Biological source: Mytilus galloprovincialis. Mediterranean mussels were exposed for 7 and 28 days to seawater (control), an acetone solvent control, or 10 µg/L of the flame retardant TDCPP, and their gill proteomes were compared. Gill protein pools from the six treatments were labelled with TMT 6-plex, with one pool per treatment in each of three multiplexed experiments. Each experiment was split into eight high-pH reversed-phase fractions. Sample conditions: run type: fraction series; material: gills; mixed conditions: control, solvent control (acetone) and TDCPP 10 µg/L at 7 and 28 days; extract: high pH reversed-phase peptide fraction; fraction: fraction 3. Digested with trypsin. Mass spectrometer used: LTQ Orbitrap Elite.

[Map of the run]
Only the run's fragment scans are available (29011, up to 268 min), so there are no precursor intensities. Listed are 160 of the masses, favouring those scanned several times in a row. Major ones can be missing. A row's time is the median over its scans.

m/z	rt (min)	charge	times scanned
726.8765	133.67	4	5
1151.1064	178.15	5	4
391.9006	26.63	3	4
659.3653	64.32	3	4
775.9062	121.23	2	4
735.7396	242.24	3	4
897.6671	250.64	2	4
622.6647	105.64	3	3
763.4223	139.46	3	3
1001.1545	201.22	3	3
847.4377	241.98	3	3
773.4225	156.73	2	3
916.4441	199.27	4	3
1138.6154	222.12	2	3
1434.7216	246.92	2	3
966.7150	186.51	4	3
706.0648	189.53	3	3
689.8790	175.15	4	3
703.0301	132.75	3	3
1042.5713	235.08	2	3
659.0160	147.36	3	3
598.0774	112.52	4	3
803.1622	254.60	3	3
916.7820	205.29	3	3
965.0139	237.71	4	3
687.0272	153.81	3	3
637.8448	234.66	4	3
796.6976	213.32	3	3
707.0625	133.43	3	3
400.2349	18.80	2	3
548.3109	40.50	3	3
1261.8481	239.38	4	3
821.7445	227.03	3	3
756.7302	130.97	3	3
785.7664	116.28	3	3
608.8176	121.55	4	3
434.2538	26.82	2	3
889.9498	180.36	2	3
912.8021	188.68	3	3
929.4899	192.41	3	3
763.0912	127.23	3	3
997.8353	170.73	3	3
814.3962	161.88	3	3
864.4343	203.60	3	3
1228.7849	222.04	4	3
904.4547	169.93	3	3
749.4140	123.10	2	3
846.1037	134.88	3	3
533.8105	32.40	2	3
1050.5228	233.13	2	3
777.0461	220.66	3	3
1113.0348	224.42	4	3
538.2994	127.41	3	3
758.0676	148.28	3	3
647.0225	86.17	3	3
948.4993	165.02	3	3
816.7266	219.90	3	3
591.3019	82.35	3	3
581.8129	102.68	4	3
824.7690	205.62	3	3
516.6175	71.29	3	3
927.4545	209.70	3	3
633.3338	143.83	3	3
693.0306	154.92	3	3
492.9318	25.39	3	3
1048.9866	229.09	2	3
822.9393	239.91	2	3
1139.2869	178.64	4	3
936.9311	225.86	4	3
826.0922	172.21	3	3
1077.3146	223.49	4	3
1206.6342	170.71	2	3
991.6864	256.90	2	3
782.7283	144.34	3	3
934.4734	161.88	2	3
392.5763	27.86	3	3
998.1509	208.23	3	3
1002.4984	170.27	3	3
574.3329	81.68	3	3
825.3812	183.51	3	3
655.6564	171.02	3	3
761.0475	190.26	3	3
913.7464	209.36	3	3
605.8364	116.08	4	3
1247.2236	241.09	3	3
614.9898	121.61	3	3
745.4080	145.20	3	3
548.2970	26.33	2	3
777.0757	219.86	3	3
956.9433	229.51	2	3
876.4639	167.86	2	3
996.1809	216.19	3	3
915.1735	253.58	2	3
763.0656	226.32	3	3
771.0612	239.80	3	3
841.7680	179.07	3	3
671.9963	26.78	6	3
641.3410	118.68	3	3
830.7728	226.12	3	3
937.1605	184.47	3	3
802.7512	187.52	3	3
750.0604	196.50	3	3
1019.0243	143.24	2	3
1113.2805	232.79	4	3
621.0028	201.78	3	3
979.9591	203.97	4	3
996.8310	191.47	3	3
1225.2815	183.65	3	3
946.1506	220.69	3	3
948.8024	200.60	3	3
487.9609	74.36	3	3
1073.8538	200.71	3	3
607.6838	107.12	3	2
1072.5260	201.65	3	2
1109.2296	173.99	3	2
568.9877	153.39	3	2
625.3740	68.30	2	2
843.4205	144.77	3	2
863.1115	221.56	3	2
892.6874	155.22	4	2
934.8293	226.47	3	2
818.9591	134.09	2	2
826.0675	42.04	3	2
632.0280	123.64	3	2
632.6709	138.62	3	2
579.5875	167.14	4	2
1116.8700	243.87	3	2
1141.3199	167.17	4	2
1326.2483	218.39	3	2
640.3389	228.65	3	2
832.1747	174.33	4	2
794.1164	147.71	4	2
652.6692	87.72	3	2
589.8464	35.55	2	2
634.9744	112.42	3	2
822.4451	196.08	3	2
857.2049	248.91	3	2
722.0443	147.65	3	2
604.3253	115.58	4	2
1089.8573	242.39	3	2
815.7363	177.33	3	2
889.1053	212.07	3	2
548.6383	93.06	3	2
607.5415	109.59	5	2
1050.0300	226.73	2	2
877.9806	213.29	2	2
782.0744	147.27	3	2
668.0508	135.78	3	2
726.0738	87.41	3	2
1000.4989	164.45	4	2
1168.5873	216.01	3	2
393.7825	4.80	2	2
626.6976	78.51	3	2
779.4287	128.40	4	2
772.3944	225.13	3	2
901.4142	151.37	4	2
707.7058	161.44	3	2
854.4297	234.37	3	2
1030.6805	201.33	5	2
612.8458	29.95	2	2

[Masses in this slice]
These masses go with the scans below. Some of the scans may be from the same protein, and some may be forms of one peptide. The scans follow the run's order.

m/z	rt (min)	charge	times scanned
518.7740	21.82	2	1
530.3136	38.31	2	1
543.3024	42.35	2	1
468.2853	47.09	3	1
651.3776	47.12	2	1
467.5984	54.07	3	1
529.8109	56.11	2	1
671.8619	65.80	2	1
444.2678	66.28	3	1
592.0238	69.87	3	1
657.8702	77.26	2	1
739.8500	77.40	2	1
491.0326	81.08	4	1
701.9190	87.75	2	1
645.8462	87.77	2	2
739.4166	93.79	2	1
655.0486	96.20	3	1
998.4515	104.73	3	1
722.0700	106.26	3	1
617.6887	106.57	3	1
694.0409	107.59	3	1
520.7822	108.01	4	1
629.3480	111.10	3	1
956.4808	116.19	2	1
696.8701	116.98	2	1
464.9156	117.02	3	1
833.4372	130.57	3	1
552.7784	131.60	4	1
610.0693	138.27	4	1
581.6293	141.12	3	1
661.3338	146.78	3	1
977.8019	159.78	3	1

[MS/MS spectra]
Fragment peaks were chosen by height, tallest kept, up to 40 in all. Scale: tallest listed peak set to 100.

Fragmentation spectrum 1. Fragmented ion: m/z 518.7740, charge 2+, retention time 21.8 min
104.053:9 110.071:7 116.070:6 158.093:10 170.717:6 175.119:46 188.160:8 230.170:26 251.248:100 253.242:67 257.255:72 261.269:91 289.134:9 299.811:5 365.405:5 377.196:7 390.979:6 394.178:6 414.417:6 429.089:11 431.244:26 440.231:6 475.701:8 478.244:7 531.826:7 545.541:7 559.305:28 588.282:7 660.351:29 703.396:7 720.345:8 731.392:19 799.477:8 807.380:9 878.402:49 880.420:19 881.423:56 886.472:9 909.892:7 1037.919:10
Interpreted peaks:
175.119,y(1)
660.351,b(4)
559.305,b(3)
230.170,intact tag
431.244,b(2)
731.392,b(5)
158.093,y(1)-NH3
104.053,immonium M
289.134,y(2)-NH3
720.345,y(6)
703.396,a(5)
377.196,y(3)
478.244,y(4)
Top hit: [+229.1629]-SNQTAMR
Est. probability: 99%

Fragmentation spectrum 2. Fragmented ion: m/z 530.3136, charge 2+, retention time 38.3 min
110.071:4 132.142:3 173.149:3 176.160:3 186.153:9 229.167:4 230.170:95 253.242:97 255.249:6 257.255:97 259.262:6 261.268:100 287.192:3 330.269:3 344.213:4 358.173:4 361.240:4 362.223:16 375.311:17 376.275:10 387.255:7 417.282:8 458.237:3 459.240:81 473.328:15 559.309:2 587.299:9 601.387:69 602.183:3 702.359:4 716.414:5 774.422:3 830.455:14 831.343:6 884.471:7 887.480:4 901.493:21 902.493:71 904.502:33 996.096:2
Interpreted peaks:
230.170,intact tag
459.240,b(3)
601.387,y(4)
473.328,y(2)
376.275,y(1)
587.299,b(5)
716.414,y(5)
344.213,b(2)
287.192,b(1)
Top hit: [+229.1629]-GGN[+0.9840]AGPK[+229.1629]
Est. probability: 98%

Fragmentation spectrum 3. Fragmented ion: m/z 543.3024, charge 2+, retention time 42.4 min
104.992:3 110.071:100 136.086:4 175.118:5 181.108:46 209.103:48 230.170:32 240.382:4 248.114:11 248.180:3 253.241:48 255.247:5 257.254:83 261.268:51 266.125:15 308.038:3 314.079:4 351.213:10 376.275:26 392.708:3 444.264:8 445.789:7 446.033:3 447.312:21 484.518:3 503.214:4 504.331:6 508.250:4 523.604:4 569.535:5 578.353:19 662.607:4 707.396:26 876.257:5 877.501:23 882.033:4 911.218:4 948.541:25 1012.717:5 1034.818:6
Interpreted peaks:
110.071,immonium H
209.103,b(2)
181.108,a(2)
230.170,intact tag
376.275,y(1)
707.396,y(4)
948.541,y(7)
877.501,y(6)
447.312,y(2)
578.353,y(3)
266.125,b(3)
248.114,b(3)-H2O
508.250,b(5)
Top hit: HAGIEMAK[+229.1629]
Est. probability: 99%

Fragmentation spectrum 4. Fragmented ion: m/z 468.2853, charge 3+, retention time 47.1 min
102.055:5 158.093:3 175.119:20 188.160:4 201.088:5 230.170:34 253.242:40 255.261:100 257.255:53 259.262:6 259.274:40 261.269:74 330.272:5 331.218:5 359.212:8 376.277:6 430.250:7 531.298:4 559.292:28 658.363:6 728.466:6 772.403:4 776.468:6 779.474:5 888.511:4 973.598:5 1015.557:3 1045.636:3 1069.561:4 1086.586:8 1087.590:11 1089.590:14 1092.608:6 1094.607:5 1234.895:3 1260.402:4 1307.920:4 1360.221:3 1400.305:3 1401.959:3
Interpreted peaks:
230.170,intact tag
559.292,b(3)
175.119,y(1)
359.212,b(1)
430.250,b(2)
658.363,b(4)
728.466,y(4)-NH3
331.218,a(1)
973.598,y(6)
102.055,immonium E
772.403,b(5)
531.298,a(3)
158.093,y(1)-NH3
Top hit: [+229.1629]-EAEVNK[+229.1629]VR
Est. probability: 99%

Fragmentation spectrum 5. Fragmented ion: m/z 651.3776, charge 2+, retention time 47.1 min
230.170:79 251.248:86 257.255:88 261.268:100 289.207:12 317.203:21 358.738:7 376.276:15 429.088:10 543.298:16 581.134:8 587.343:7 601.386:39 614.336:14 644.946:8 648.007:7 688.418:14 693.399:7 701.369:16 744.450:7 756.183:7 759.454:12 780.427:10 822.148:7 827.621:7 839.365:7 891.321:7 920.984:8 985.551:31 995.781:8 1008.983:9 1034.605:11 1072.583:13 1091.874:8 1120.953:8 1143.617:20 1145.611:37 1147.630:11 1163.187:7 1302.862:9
Interpreted peaks:
230.170,intact tag
601.386,y(3)
985.551,y(7)
317.203,b(1)
543.298,b(3)
701.369,b(5)
376.276,y(1)
614.336,b(4)
688.418,y(4)
759.454,y(5)
289.207,a(1)
Top hit: [+229.1629]-SPEASPQK[+229.1629]
Est. probability: 99%

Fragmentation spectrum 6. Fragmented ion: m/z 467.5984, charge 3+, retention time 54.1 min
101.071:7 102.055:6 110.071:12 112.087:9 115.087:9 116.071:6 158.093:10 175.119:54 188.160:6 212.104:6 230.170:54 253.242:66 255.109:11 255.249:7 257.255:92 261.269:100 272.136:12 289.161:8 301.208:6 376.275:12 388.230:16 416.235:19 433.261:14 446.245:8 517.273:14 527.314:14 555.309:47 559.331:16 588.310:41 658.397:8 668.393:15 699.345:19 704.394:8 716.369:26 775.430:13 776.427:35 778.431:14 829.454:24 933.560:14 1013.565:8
Interpreted peaks:
230.170,intact tag
175.119,y(1)
555.309,b(3)-NH3
588.310,y(5)
716.369,y(6)
829.454,y(7)
699.345,y(6)-NH3
416.235,b(2)
388.230,y(3)
668.393,b(4)-NH3
517.273,y(4)
272.136,y(2)-NH3
158.093,y(1)-NH3
112.087,immonium R-NH3
1013.565,b(7)
289.161,y(2)
101.071,immonium Q
102.055,immonium E
301.208,b(1)
Top hit: [+229.1629]-ADRLQAEVNR
Est. probability: 99%

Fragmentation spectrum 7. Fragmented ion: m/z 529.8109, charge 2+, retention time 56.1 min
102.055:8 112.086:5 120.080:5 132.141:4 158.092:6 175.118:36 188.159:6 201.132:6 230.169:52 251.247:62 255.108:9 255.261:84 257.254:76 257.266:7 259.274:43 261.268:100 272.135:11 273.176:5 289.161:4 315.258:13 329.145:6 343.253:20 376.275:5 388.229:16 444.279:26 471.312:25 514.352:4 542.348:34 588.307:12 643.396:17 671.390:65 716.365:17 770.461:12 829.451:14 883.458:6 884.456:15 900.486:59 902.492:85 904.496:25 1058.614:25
Against scan 6, the neutral mass is about 342.17 Da lighter. Shared peaks include scan 6's y(1), y(2), y(3), y(5) and y(6). Moved by the same mass: that scan's b(7) to 671.390 (b(4) here).
Interpreted peaks:
671.390,b(4)
230.169,intact tag
175.118,y(1)
542.348,b(3)
1058.614,p
471.312,b(2)
343.253,b(1)
716.365,y(6)
643.396,a(4)
388.229,y(3)
315.258,a(1)
770.461,b(5)
588.307,y(5)
272.135,y(2)-NH3
102.055,immonium E
158.092,y(1)-NH3
329.145,int QAE
112.086,immonium R-NH3
289.161,y(2)
514.352,a(3)
Top hit: [+229.1629]-LQAEVNR
Est. probability: 99%

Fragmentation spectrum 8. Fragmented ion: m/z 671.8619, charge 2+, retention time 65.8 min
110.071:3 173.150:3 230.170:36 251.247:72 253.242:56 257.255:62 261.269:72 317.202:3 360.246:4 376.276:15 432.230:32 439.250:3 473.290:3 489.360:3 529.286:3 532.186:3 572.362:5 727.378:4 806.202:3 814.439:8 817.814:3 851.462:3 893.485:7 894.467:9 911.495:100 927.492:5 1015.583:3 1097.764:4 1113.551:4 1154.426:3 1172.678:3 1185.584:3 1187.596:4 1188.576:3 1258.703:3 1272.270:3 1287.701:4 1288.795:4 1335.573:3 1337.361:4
Interpreted peaks:
911.495,y(9)
230.170,intact tag
432.230,b(2)
894.467,y(9)-NH3
814.439,y(8)
893.485,y(9)-H2O
927.492,b(7)
727.378,b(5)
529.286,b(3)
317.202,b(1)
Top hit: [+229.1629]-SDPPTLSGPSR
Est. probability: 99%

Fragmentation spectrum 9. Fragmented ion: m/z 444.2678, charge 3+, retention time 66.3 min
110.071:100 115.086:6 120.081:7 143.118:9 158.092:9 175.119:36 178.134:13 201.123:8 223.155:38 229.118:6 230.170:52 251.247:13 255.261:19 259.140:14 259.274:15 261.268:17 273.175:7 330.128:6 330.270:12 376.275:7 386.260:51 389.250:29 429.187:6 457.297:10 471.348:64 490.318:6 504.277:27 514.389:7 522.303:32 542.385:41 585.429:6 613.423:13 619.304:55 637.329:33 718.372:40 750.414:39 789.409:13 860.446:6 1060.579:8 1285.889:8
Interpreted peaks:
471.348,b(2)
619.304,y(5)
230.170,intact tag
542.385,b(3)
718.372,y(6)
175.119,y(1)
389.250,y(3)
504.277,y(4)
259.140,y(2)-NH3
789.409,y(7)
613.423,b(4)
158.092,y(1)-NH3
514.389,a(3)
330.128,int VDD
585.429,a(4)
860.446,y(8)
Top hit: LK[+229.1629]AAVDDLTR
Est. probability: 99%

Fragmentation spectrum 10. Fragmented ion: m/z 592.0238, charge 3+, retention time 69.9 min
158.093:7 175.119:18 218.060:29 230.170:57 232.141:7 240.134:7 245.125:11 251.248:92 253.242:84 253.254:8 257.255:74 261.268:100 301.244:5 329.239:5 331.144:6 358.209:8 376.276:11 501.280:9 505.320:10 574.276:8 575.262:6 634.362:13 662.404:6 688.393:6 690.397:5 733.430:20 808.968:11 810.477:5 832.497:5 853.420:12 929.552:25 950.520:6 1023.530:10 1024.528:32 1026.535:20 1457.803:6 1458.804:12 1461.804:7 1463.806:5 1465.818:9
Interpreted peaks:
230.170,intact tag
929.552,y(6)
733.430,y(4)
634.362,y(3)
376.276,y(1)
505.320,y(2)
358.209,y(4)-H2O++
832.497,y(5)
Top hit: [+229.1629]-EK[+229.1629]EPVVEEK[+229.1629]
Est. probability: 90%

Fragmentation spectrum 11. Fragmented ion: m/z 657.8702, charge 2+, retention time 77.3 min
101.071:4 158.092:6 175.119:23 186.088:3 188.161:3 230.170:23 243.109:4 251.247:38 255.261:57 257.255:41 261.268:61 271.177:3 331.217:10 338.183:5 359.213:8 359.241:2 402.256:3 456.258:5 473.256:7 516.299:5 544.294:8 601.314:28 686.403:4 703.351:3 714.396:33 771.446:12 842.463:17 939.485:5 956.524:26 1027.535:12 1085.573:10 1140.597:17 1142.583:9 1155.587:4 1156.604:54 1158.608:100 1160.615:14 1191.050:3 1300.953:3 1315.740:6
Interpreted peaks:
714.396,b(5)
601.314,b(4)
956.524,y(9)
230.170,intact tag
175.119,y(1)
842.463,b(6)
1027.535,b(8)
771.446,y(7)
331.217,a(1)
544.294,b(3)
359.213,b(1)
473.256,b(2)
158.092,y(1)-NH3
456.258,y(4)-NH3
516.299,a(3)
686.403,a(5)
101.071,immonium Q
243.109,int NAG
271.177,y(2)-NH3
359.241,y(3)
Top hit: [+229.1629]-ENAGLQNALR
Est. probability: 99%

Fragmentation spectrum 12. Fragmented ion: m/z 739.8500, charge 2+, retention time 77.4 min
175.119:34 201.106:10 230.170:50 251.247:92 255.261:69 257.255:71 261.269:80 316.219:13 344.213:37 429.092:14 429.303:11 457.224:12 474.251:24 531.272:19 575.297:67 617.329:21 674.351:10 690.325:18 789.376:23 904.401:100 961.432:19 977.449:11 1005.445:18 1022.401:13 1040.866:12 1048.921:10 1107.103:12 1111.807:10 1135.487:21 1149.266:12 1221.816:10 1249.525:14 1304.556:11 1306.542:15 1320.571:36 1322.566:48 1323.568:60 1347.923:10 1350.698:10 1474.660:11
Interpreted peaks:
904.401,b(6)
575.297,y(5)
230.170,intact tag
344.213,b(1)
175.119,y(1)
474.251,y(4)
789.376,b(5)
1135.487,y(10)
617.329,b(3)
1005.445,b(7)
690.325,y(6)
316.219,a(1)
1022.401,y(9)
457.224,y(4)-NH3
429.303,a(2)
674.351,b(4)
Top hit: [+229.1629]-NLC[+57.0215]GDDTPMAR
Est. probability: 99%

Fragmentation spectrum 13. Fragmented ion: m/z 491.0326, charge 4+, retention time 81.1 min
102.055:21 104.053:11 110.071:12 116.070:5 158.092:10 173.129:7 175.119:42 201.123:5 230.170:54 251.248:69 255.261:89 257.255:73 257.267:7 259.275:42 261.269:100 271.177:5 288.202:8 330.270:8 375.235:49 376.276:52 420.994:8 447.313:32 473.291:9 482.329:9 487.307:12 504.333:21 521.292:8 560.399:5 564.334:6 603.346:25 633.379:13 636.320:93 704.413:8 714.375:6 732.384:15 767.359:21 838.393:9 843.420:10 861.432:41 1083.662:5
Interpreted peaks:
230.170,intact tag
375.235,y(3)
175.119,y(1)
861.432,y(7)
603.346,y(5)
102.055,immonium E
732.384,y(6)
843.420,y(7)-H2O
158.092,y(1)-NH3
482.329,b(2)-NH3
288.202,y(2)
714.375,y(6)-H2O
271.177,y(2)-NH3
1083.662,b(5)-NH3
Top hit: [+229.1629]-LREK[+229.1629]DEEIDSIR
Est. probability: 99%

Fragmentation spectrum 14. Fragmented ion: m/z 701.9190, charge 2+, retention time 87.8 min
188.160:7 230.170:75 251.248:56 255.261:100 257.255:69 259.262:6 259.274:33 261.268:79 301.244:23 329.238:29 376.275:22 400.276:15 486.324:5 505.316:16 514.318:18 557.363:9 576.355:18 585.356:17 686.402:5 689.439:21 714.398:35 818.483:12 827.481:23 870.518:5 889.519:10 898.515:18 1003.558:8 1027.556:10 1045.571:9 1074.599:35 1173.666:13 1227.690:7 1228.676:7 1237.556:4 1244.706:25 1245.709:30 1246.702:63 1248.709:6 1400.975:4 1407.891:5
Interpreted peaks:
230.170,intact tag
714.398,b(5)
1074.599,y(8)
329.238,b(1)
301.244,a(1)
827.481,b(6)
376.275,y(1)
689.439,y(4)
514.318,b(3)
898.515,b(7)
576.355,y(3)
585.356,b(4)
505.316,y(2)
400.276,b(2)
818.483,y(5)
1027.556,b(8)
889.519,y(6)
557.363,a(4)
1003.558,y(7)
486.324,a(3)
686.402,a(5)
870.518,a(7)
Top hit: [+229.1629]-VANAELAEK[+229.1629]
Est. probability: 99%

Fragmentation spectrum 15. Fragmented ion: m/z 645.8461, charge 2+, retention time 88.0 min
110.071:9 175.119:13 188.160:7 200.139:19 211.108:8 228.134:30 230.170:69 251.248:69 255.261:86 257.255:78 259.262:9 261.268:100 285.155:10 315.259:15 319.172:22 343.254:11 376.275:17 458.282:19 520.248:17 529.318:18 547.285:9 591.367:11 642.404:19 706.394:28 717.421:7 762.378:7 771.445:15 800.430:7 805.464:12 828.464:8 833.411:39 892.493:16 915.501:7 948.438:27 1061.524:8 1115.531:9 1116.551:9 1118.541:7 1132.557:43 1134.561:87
Interpreted peaks:
230.170,intact tag
833.411,y(8)
948.438,y(9)
642.404,b(4)
458.282,b(2)
529.318,b(3)
520.248,y(5)
771.445,b(5)
315.259,a(1)
175.119,y(1)
343.254,b(1)
828.464,b(6)
915.501,b(7)
762.378,y(7)
Top hit: [+229.1629]-IDALEGSNSR
Est. probability: 99%

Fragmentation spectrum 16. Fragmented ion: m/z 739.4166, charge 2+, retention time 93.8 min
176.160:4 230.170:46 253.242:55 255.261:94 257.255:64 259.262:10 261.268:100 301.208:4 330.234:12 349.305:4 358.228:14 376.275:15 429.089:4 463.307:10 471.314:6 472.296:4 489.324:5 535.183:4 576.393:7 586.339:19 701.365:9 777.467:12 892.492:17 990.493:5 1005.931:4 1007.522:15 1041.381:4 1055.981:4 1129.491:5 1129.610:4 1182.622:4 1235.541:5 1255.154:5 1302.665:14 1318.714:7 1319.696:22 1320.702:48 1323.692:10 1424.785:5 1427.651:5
Interpreted peaks:
230.170,intact tag
586.339,b(3)
892.492,y(6)
1007.522,y(7)
376.275,y(1)
358.228,b(1)
330.234,a(1)
777.467,y(5)
463.307,y(2)
701.365,b(4)
576.393,y(3)
471.314,b(2)
990.493,y(7)-NH3
Top hit: [+229.1629]-QLN[+0.9840]DSNLSK[+229.1629]
Est. probability: 99%

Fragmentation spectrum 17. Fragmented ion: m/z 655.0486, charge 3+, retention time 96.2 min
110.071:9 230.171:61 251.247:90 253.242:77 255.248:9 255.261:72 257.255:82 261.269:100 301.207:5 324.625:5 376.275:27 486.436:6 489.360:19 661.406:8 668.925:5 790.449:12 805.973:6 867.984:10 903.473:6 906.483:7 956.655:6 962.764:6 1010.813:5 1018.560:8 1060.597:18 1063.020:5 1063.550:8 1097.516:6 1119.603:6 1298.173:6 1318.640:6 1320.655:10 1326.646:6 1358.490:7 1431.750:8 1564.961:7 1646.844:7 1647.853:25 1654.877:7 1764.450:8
Interpreted peaks:
230.171,intact tag
376.275,y(1)
489.360,y(2)
1060.597,b(6)
790.449,y(5)
661.406,y(4)
1018.560,y(7)
1119.603,y(8)
301.207,b(1)
Top hit: [+229.1629]-AK[+229.1629]GETDLEGDLK[+229.1629]
Est. probability: 90%

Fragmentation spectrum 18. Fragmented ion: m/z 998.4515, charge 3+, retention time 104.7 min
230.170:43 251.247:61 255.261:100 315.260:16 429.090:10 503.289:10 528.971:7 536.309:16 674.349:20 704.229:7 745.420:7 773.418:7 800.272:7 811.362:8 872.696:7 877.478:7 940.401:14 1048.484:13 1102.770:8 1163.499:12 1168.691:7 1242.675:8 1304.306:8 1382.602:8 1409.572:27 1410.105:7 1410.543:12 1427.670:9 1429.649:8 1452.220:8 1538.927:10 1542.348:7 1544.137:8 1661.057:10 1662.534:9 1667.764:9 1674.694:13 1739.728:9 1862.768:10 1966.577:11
Interpreted peaks:
230.170,intact tag
1409.572,b(10)
674.349,b(4)
536.309,y(2)
315.260,a(1)
940.401,y(5)
1048.484,b(7)
1163.499,b(8)
503.289,b(2)
811.362,y(4)
773.418,b(5)
745.420,a(5)
Top hit: [+229.1629]-IC[+57.0215]GNVC[+57.0215]DDMDGTEK[+229.1629]EC[+57.0215]DC[+57.0215]K[+229.1629]
Est. probability: 99%

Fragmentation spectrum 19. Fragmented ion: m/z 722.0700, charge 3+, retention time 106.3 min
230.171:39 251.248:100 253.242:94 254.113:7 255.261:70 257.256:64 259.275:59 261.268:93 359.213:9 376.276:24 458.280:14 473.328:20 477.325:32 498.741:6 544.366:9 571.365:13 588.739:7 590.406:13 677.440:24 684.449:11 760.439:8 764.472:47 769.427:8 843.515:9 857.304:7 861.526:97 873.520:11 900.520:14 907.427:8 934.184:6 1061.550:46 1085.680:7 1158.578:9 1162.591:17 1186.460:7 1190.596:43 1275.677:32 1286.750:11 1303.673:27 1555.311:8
Interpreted peaks:
861.526,y(6)
764.472,y(5)
1061.550,b(5)
1190.596,b(6)
230.171,intact tag
1275.677,a(7)
477.325,y(2)
1303.673,b(7)
677.440,y(4)
376.276,y(1)
590.406,y(3)
684.449,b(2)-H2O
843.515,y(6)-H2O
Top hit: [+229.1629]-K[+229.1629]DEDDELPSSLTK[+229.1629]
Est. probability: 99%

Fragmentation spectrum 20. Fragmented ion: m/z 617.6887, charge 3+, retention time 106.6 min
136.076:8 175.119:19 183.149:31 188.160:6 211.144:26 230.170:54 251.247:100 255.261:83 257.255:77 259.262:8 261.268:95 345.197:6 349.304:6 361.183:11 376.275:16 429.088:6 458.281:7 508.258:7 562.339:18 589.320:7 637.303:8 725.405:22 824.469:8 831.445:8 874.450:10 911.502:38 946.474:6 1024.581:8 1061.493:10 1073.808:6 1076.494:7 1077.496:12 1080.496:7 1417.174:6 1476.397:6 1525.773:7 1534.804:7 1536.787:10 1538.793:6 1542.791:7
Interpreted peaks:
230.170,intact tag
376.275,y(1)
1061.493,b(7)
831.445,b(5)
458.281,b(2)
589.320,b(3)
345.197,b(1)
946.474,b(6)
Top hit: [+229.1629]-DLMLEDDK[+229.1629]GK[+229.1629]
Est. probability: 90%

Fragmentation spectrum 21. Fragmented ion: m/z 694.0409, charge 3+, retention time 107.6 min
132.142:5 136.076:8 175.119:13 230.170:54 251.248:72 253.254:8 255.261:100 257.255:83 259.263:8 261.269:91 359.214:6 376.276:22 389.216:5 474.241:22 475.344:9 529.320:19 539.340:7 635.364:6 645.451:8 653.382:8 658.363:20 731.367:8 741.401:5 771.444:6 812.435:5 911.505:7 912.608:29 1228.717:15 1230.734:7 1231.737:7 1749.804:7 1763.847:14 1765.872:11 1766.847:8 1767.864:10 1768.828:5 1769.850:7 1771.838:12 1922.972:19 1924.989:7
Interpreted peaks:
230.170,intact tag
376.276,y(1)
658.363,b(4)
529.320,b(3)
653.382,y(3)
136.076,immonium Y
539.340,y(2)
771.444,b(5)
Top hit: [+229.1629]-LADELRQEQDNYK[+229.1629]
Est. probability: 90%

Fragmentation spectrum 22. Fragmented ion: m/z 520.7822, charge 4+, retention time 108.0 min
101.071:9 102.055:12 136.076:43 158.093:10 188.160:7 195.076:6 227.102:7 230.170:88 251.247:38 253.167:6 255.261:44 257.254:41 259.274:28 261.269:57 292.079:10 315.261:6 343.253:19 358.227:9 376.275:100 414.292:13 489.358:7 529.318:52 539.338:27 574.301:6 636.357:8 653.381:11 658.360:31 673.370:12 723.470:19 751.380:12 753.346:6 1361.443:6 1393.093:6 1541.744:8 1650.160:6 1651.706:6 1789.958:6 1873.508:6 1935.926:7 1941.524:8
The same neutral mass as scan 21, in a different charge state and at about the same time. Recurring here: scan 21's b(3), b(4), y(1), y(2) and y(3).
Interpreted peaks:
376.275,y(1)
230.170,intact tag
529.318,b(3)
136.076,immonium Y
658.360,b(4)
539.338,y(2)
343.253,b(1)
414.292,b(2)
751.380,y(4)-NH3
102.055,immonium E
653.381,y(3)
101.071,immonium Q
636.357,y(3)-NH3
315.261,a(1)
Top hit: [+229.1629]-LADELRQEQDNYK[+229.1629]
Est. probability: 99%

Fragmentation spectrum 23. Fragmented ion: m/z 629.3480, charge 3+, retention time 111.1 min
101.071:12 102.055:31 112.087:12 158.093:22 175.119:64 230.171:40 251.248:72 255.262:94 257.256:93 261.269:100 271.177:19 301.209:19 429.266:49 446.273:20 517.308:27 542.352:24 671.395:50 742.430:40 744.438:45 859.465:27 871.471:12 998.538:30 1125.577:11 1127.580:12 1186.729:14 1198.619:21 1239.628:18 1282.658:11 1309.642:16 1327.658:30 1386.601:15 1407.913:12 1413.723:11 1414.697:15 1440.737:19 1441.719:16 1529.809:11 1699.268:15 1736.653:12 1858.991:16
Interpreted peaks:
175.119,y(1)
671.395,b(4)
429.266,b(2)
744.438,y(7)
230.171,intact tag
742.430,b(5)
102.055,immonium E
998.538,y(9)-NH3
1327.658,y(12)-NH3
859.465,y(8)
517.308,y(5)
542.352,b(3)
158.093,y(1)-NH3
1198.619,y(11)-NH3
446.273,y(4)
301.209,b(1)
271.177,y(2)-NH3
1239.628,b(9)-NH3
101.071,immonium Q
871.471,b(6)
112.087,immonium R-NH3
1127.580,y(10)-NH3
1125.577,b(8)-NH3
Top hit: [+229.1629]-AQLEAERDNLASALR
Est. probability: 99%

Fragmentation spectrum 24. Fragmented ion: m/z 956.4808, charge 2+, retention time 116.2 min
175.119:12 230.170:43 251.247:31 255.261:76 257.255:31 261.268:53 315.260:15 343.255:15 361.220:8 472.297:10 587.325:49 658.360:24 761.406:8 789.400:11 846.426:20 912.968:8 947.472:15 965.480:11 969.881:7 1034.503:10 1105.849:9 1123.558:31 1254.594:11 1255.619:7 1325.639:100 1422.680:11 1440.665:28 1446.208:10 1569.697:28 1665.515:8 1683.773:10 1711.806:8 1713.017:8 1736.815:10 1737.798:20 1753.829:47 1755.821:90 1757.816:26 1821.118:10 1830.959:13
Interpreted peaks:
1325.639,y(13)
587.325,b(3)
230.170,intact tag
1123.558,y(11)
1569.697,y(15)
1440.665,y(14)
658.360,b(4)
846.426,b(6)
315.260,a(1)
947.472,b(7)
343.255,b(1)
175.119,y(1)
1254.594,y(12)
789.400,b(5)
965.480,y(9)
1034.503,b(8)
472.297,b(2)
761.406,a(5)
361.220,y(3)
Top hit: [+229.1629]-LEDAMGTSTTVSEVSR
Est. probability: 99%

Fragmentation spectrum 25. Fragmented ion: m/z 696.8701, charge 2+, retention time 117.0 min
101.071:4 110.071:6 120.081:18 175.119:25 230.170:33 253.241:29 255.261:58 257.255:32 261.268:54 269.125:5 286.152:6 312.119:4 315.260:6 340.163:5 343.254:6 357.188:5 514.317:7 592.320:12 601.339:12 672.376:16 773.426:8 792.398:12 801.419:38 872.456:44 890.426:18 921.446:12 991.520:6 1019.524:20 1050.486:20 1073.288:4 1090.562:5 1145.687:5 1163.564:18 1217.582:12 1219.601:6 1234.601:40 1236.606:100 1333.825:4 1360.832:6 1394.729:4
Interpreted peaks:
872.456,b(6)
801.419,b(5)
230.170,intact tag
175.119,y(1)
1019.524,b(7)
1050.486,y(9)
120.081,immonium F
672.376,b(4)
592.320,y(5)
921.446,y(8)
792.398,y(7)
601.339,b(3)
773.426,a(5)
343.254,b(1)
286.152,y(2)-NH3
315.260,a(1)
357.188,y(3)-NH3
1090.562,b(8)
101.071,immonium Q
Top hit: [+229.1629]-LEEAEAFAQR
Est. probability: 99%

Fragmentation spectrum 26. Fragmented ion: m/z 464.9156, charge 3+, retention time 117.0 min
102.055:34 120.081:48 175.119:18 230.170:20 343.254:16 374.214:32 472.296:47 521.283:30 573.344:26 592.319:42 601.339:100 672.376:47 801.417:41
Same neutral mass as scan 25, at another charge and at about the same time. Recurring here: scan 25's b(1), b(3), b(4), b(5), y(1) and y(5).
Interpreted peaks:
601.339,b(3)
120.081,immonium F
472.296,b(2)
672.376,b(4)
592.319,y(5)
801.417,b(5)
102.055,immonium E
374.214,y(3)
521.283,y(4)
573.344,a(3)
230.170,intact tag
175.119,y(1)
343.254,b(1)
Top hit: [+229.1629]-LEEAEAFAQR
Est. probability: 99%

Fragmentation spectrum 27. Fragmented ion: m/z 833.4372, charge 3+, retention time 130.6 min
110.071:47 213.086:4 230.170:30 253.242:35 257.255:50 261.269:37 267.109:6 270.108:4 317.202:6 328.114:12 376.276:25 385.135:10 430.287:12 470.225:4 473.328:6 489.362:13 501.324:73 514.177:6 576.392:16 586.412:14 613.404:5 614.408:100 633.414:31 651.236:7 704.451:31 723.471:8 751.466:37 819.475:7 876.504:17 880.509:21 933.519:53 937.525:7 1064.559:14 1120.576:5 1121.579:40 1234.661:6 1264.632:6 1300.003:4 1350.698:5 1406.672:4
Interpreted peaks:
614.408,b(4)
501.324,b(3)
933.519,y(8)
110.071,immonium H
1121.579,y(10)
751.466,b(5)
633.414,y(4)
704.451,y(5)
230.170,intact tag
376.276,y(1)
880.509,b(6)
876.504,y(7)
576.392,y(3)
586.412,a(4)
1064.559,y(9)
489.362,y(2)
430.287,b(2)
328.114,int PDD
385.135,int GPDD
723.471,a(5)
937.525,b(7)
819.475,y(6)
1234.661,y(11)
1264.632,b(10)
267.109,int HE
317.202,b(1)
473.328,a(3)
213.086,int PD
270.108,int GPD
Top hit: [+229.1629]-SIAIHEGPDDLGMGGDAGSLK[+229.1629]
Est. probability: 99%

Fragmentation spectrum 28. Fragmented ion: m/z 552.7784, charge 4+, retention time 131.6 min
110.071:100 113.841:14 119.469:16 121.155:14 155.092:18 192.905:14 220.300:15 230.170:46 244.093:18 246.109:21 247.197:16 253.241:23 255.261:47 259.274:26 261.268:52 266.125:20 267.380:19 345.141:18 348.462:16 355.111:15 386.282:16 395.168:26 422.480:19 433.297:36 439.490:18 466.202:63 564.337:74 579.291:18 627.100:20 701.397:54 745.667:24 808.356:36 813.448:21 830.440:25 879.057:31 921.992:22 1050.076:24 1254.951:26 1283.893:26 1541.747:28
Interpreted peaks:
110.071,immonium H
564.337,y(3)
466.202,b(4)
701.397,y(4)
230.170,intact tag
808.356,b(7)
433.297,y(2)
395.168,b(3)
830.440,y(5)
266.125,b(2)
579.291,b(5)
345.141,int TDQ
Top hit: HQEALNDLTDQLEHMGK[+229.1629]
Est. probability: 99%

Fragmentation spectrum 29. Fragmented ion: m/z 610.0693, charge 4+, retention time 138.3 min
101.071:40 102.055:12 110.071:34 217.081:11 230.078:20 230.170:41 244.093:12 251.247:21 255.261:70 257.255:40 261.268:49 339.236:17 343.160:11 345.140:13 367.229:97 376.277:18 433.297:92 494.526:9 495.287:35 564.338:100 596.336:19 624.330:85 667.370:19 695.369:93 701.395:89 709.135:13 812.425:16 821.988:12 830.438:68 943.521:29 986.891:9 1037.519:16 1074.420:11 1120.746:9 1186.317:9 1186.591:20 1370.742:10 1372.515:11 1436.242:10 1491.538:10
Compared with scan 28, the neutral mass is about 229.16 Da heavier. Recurring here: scan 28's y(2), y(3), y(4) and y(5). Moved by the same mass: that scan's b(2) to 495.287, b(3) to 624.330, b(4) to 695.369, b(7) to 1037.519.
Interpreted peaks:
564.338,y(3)
367.229,b(1)
695.369,b(4)
433.297,y(2)
701.395,y(4)
624.330,b(3)
830.438,y(5)
230.170,intact tag
101.071,immonium Q
495.287,b(2)
110.071,immonium H
943.521,y(6)
230.078,int ND
667.370,a(4)
596.336,a(3)
376.277,y(1)
339.236,a(1)
1037.519,b(7)
812.425,y(5)-H2O
345.140,int TDQ
102.055,immonium E
244.093,int DQ
217.081,int TD
343.160,int LND
Top hit: [+229.1629]-HQEALNDLTDQLEHMGK[+229.1629]
Est. probability: 99%

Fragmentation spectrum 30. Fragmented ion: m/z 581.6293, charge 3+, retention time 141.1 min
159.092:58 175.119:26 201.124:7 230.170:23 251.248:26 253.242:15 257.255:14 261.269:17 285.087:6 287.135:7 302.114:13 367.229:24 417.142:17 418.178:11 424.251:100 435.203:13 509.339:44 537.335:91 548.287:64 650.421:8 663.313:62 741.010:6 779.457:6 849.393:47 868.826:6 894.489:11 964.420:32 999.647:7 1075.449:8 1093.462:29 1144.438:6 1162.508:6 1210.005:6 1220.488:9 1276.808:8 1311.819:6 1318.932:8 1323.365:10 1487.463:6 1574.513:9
Interpreted peaks:
424.251,b(2)
537.335,b(3)
548.287,y(4)
663.313,y(5)
159.092,immonium W
849.393,y(6)
509.339,a(3)
964.420,y(7)
1093.462,y(8)
175.119,y(1)
367.229,b(1)
230.170,intact tag
417.142,int DWD
435.203,y(3)
302.114,int DW
894.489,b(6)
418.178,y(3)-NH3
1075.449,y(8)-H2O
650.421,b(4)
287.135,y(2)-NH3
779.457,b(5)
Top hit: [+229.1629]-HGIIEDWDLMER
Est. probability: 99%

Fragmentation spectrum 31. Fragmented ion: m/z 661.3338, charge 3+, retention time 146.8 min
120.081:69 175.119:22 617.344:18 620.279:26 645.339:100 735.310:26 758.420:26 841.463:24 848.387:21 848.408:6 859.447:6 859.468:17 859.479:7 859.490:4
Interpreted peaks:
645.339,b(4)
120.081,immonium F
620.279,y(5)
758.420,b(5)
735.310,y(6)
841.463,b(6)-H2O
175.119,y(1)
848.387,y(7)
617.344,a(4)
859.468,b(6)
Top hit: [+229.1629]-QSAELTFQLDQMADR
Est. probability: 98%

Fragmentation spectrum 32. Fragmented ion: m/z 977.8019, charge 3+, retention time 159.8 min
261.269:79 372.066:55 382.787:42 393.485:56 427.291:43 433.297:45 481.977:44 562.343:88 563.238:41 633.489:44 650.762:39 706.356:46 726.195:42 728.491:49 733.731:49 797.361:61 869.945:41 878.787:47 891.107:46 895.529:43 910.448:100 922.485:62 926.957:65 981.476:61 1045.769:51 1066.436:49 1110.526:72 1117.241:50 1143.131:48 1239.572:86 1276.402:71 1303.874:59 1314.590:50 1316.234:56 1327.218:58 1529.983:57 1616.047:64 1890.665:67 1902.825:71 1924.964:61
Interpreted peaks:
910.448,b(8)
562.343,y(3)
1239.572,b(11)
1110.526,b(10)
922.485,y(6)
981.476,b(9)
797.361,b(7)
433.297,y(2)
Top hit: HLLESGC[+57.0215]LAEEVENADIESC[+57.0215]IEGK[+229.1629]
Est. probability: 90%

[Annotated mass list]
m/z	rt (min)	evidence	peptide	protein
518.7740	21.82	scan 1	[+229.1629]-SNQTAMR	Uncharacterized protein (A0A8B6BMQ0)
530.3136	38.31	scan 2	[+229.1629]-GGN[+0.9840]AGPK[+229.1629]	Superoxide dismutase, Cu-Zn family (A0A8B6H5V4)
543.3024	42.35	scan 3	HAGIEMAK[+229.1629]	Uncharacterized protein (A0A8B6CU91)
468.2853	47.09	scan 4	[+229.1629]-EAEVNK[+229.1629]VR	Paramyosin (O96064)
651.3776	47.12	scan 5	[+229.1629]-SPEASPQK[+229.1629]	STE20-like kinase (A0A8B6CCH4)
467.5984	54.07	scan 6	[+229.1629]-ADRLQAEVNR	Paramyosin (O96064)
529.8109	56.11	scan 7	[+229.1629]-LQAEVNR	Paramyosin (O96064)
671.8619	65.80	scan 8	[+229.1629]-SDPPTLSGPSR	STE20-like kinase (A0A8B6CCH4)
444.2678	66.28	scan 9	LK[+229.1629]AAVDDLTR	Paramyosin (O96064)
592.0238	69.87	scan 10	[+229.1629]-EK[+229.1629]EPVVEEK[+229.1629]	STE20-like kinase (A0A8B6CCH4)
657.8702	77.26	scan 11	[+229.1629]-ENAGLQNALR	Paramyosin (O96064)
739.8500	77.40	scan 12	[+229.1629]-NLC[+57.0215]GDDTPMAR	Serine/threonine-protein phosphatase 2A regulatory subunit A (A0A8B6HB25)
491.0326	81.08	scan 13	[+229.1629]-LREK[+229.1629]DEEIDSIR	Paramyosin (O96064)
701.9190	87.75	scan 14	[+229.1629]-VANAELAEK[+229.1629]	Paramyosin (O96064)
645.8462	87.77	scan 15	[+229.1629]-IDALEGSNSR	Paramyosin (O96064)
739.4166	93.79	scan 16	[+229.1629]-QLN[+0.9840]DSNLSK[+229.1629]	Paramyosin (O96064)
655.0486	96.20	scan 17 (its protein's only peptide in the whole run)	[+229.1629]-AK[+229.1629]GETDLEGDLK[+229.1629]	Bifunctional polynucleotide phosphatase/kinase (A0A8B6GZQ1) (rests on one peptide)
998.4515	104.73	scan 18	[+229.1629]-IC[+57.0215]GNVC[+57.0215]DDMDGTEK[+229.1629]EC[+57.0215]DC[+57.0215]K[+229.1629]	Uncharacterized protein (A0A8B6CU91)
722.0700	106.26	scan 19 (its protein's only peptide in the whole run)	[+229.1629]-K[+229.1629]DEDDELPSSLTK[+229.1629]	Aprataxin and PNK-like factor (A0A8B6GZN8) (rests on one peptide)
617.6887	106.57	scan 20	[+229.1629]-DLMLEDDK[+229.1629]GK[+229.1629]	Uncharacterized protein (A0A8B6BMQ0)
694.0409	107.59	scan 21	[+229.1629]-LADELRQEQDNYK[+229.1629]	Paramyosin (O96064)
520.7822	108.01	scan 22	[+229.1629]-LADELRQEQDNYK[+229.1629]	Paramyosin (O96064)
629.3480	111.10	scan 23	[+229.1629]-AQLEAERDNLASALR	Paramyosin (O96064)
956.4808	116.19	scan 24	[+229.1629]-LEDAMGTSTTVSEVSR	Paramyosin (O96064)
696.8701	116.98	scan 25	[+229.1629]-LEEAEAFAQR	Paramyosin (O96064)
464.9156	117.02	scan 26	[+229.1629]-LEEAEAFAQR	Paramyosin (O96064)
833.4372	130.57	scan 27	[+229.1629]-SIAIHEGPDDLGMGGDAGSLK[+229.1629]	Superoxide dismutase, Cu-Zn family (A0A8B6H5V4)
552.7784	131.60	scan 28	HQEALNDLTDQLEHMGK[+229.1629]	Paramyosin (O96064)
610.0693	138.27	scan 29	[+229.1629]-HQEALNDLTDQLEHMGK[+229.1629]	Paramyosin (O96064)
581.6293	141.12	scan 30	[+229.1629]-HGIIEDWDLMER	Actin-related protein 3 (A0A8B6HDJ4)
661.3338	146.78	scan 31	[+229.1629]-QSAELTFQLDQMADR	Paramyosin (O96064)
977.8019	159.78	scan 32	HLLESGC[+57.0215]LAEEVENADIESC[+57.0215]IEGK[+229.1629]	Uncharacterized protein (A0A8B6CU91)

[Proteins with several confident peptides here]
- Scans 1 and 20: 2 peptides of Uncharacterized protein (MGAL_10B048713, A0A8B6BMQ0). These scans cover residues 704-713 and 1098-1104 of its 1234 residues.
- Scans 2 and 27: 2 peptides of Superoxide dismutase, Cu-Zn family (MGAL_10B006249, A0A8B6H5V4). These scans cover residues 271-298 of its 423 residues.
- Scans 3, 18 and 32: 3 peptides of Uncharacterized protein (MGAL_10B083169, A0A8B6CU91). These scans cover residues 76-83, 144-167 and 171-189 of its 242 residues.
- Scans 4, 6, 7, 9, 11, 13, 14, 15, 16, 21, 22, 23, 24, 25, 26, 28, 29 and 31: 15 peptides of Paramyosin (O96064). These scans cover residues 60-90, 93-100, 121-137, 174-202, 411-419, 426-435, 456-470, 501-512, 681-703 and 723-732 of its 864 residues.
- Scans 5, 8 and 10: 3 peptides of STE20-like kinase (MGAL_10B065022, A0A8B6CCH4). These scans cover residues 256-266, 417-425 and 487-494 of its 1271 residues.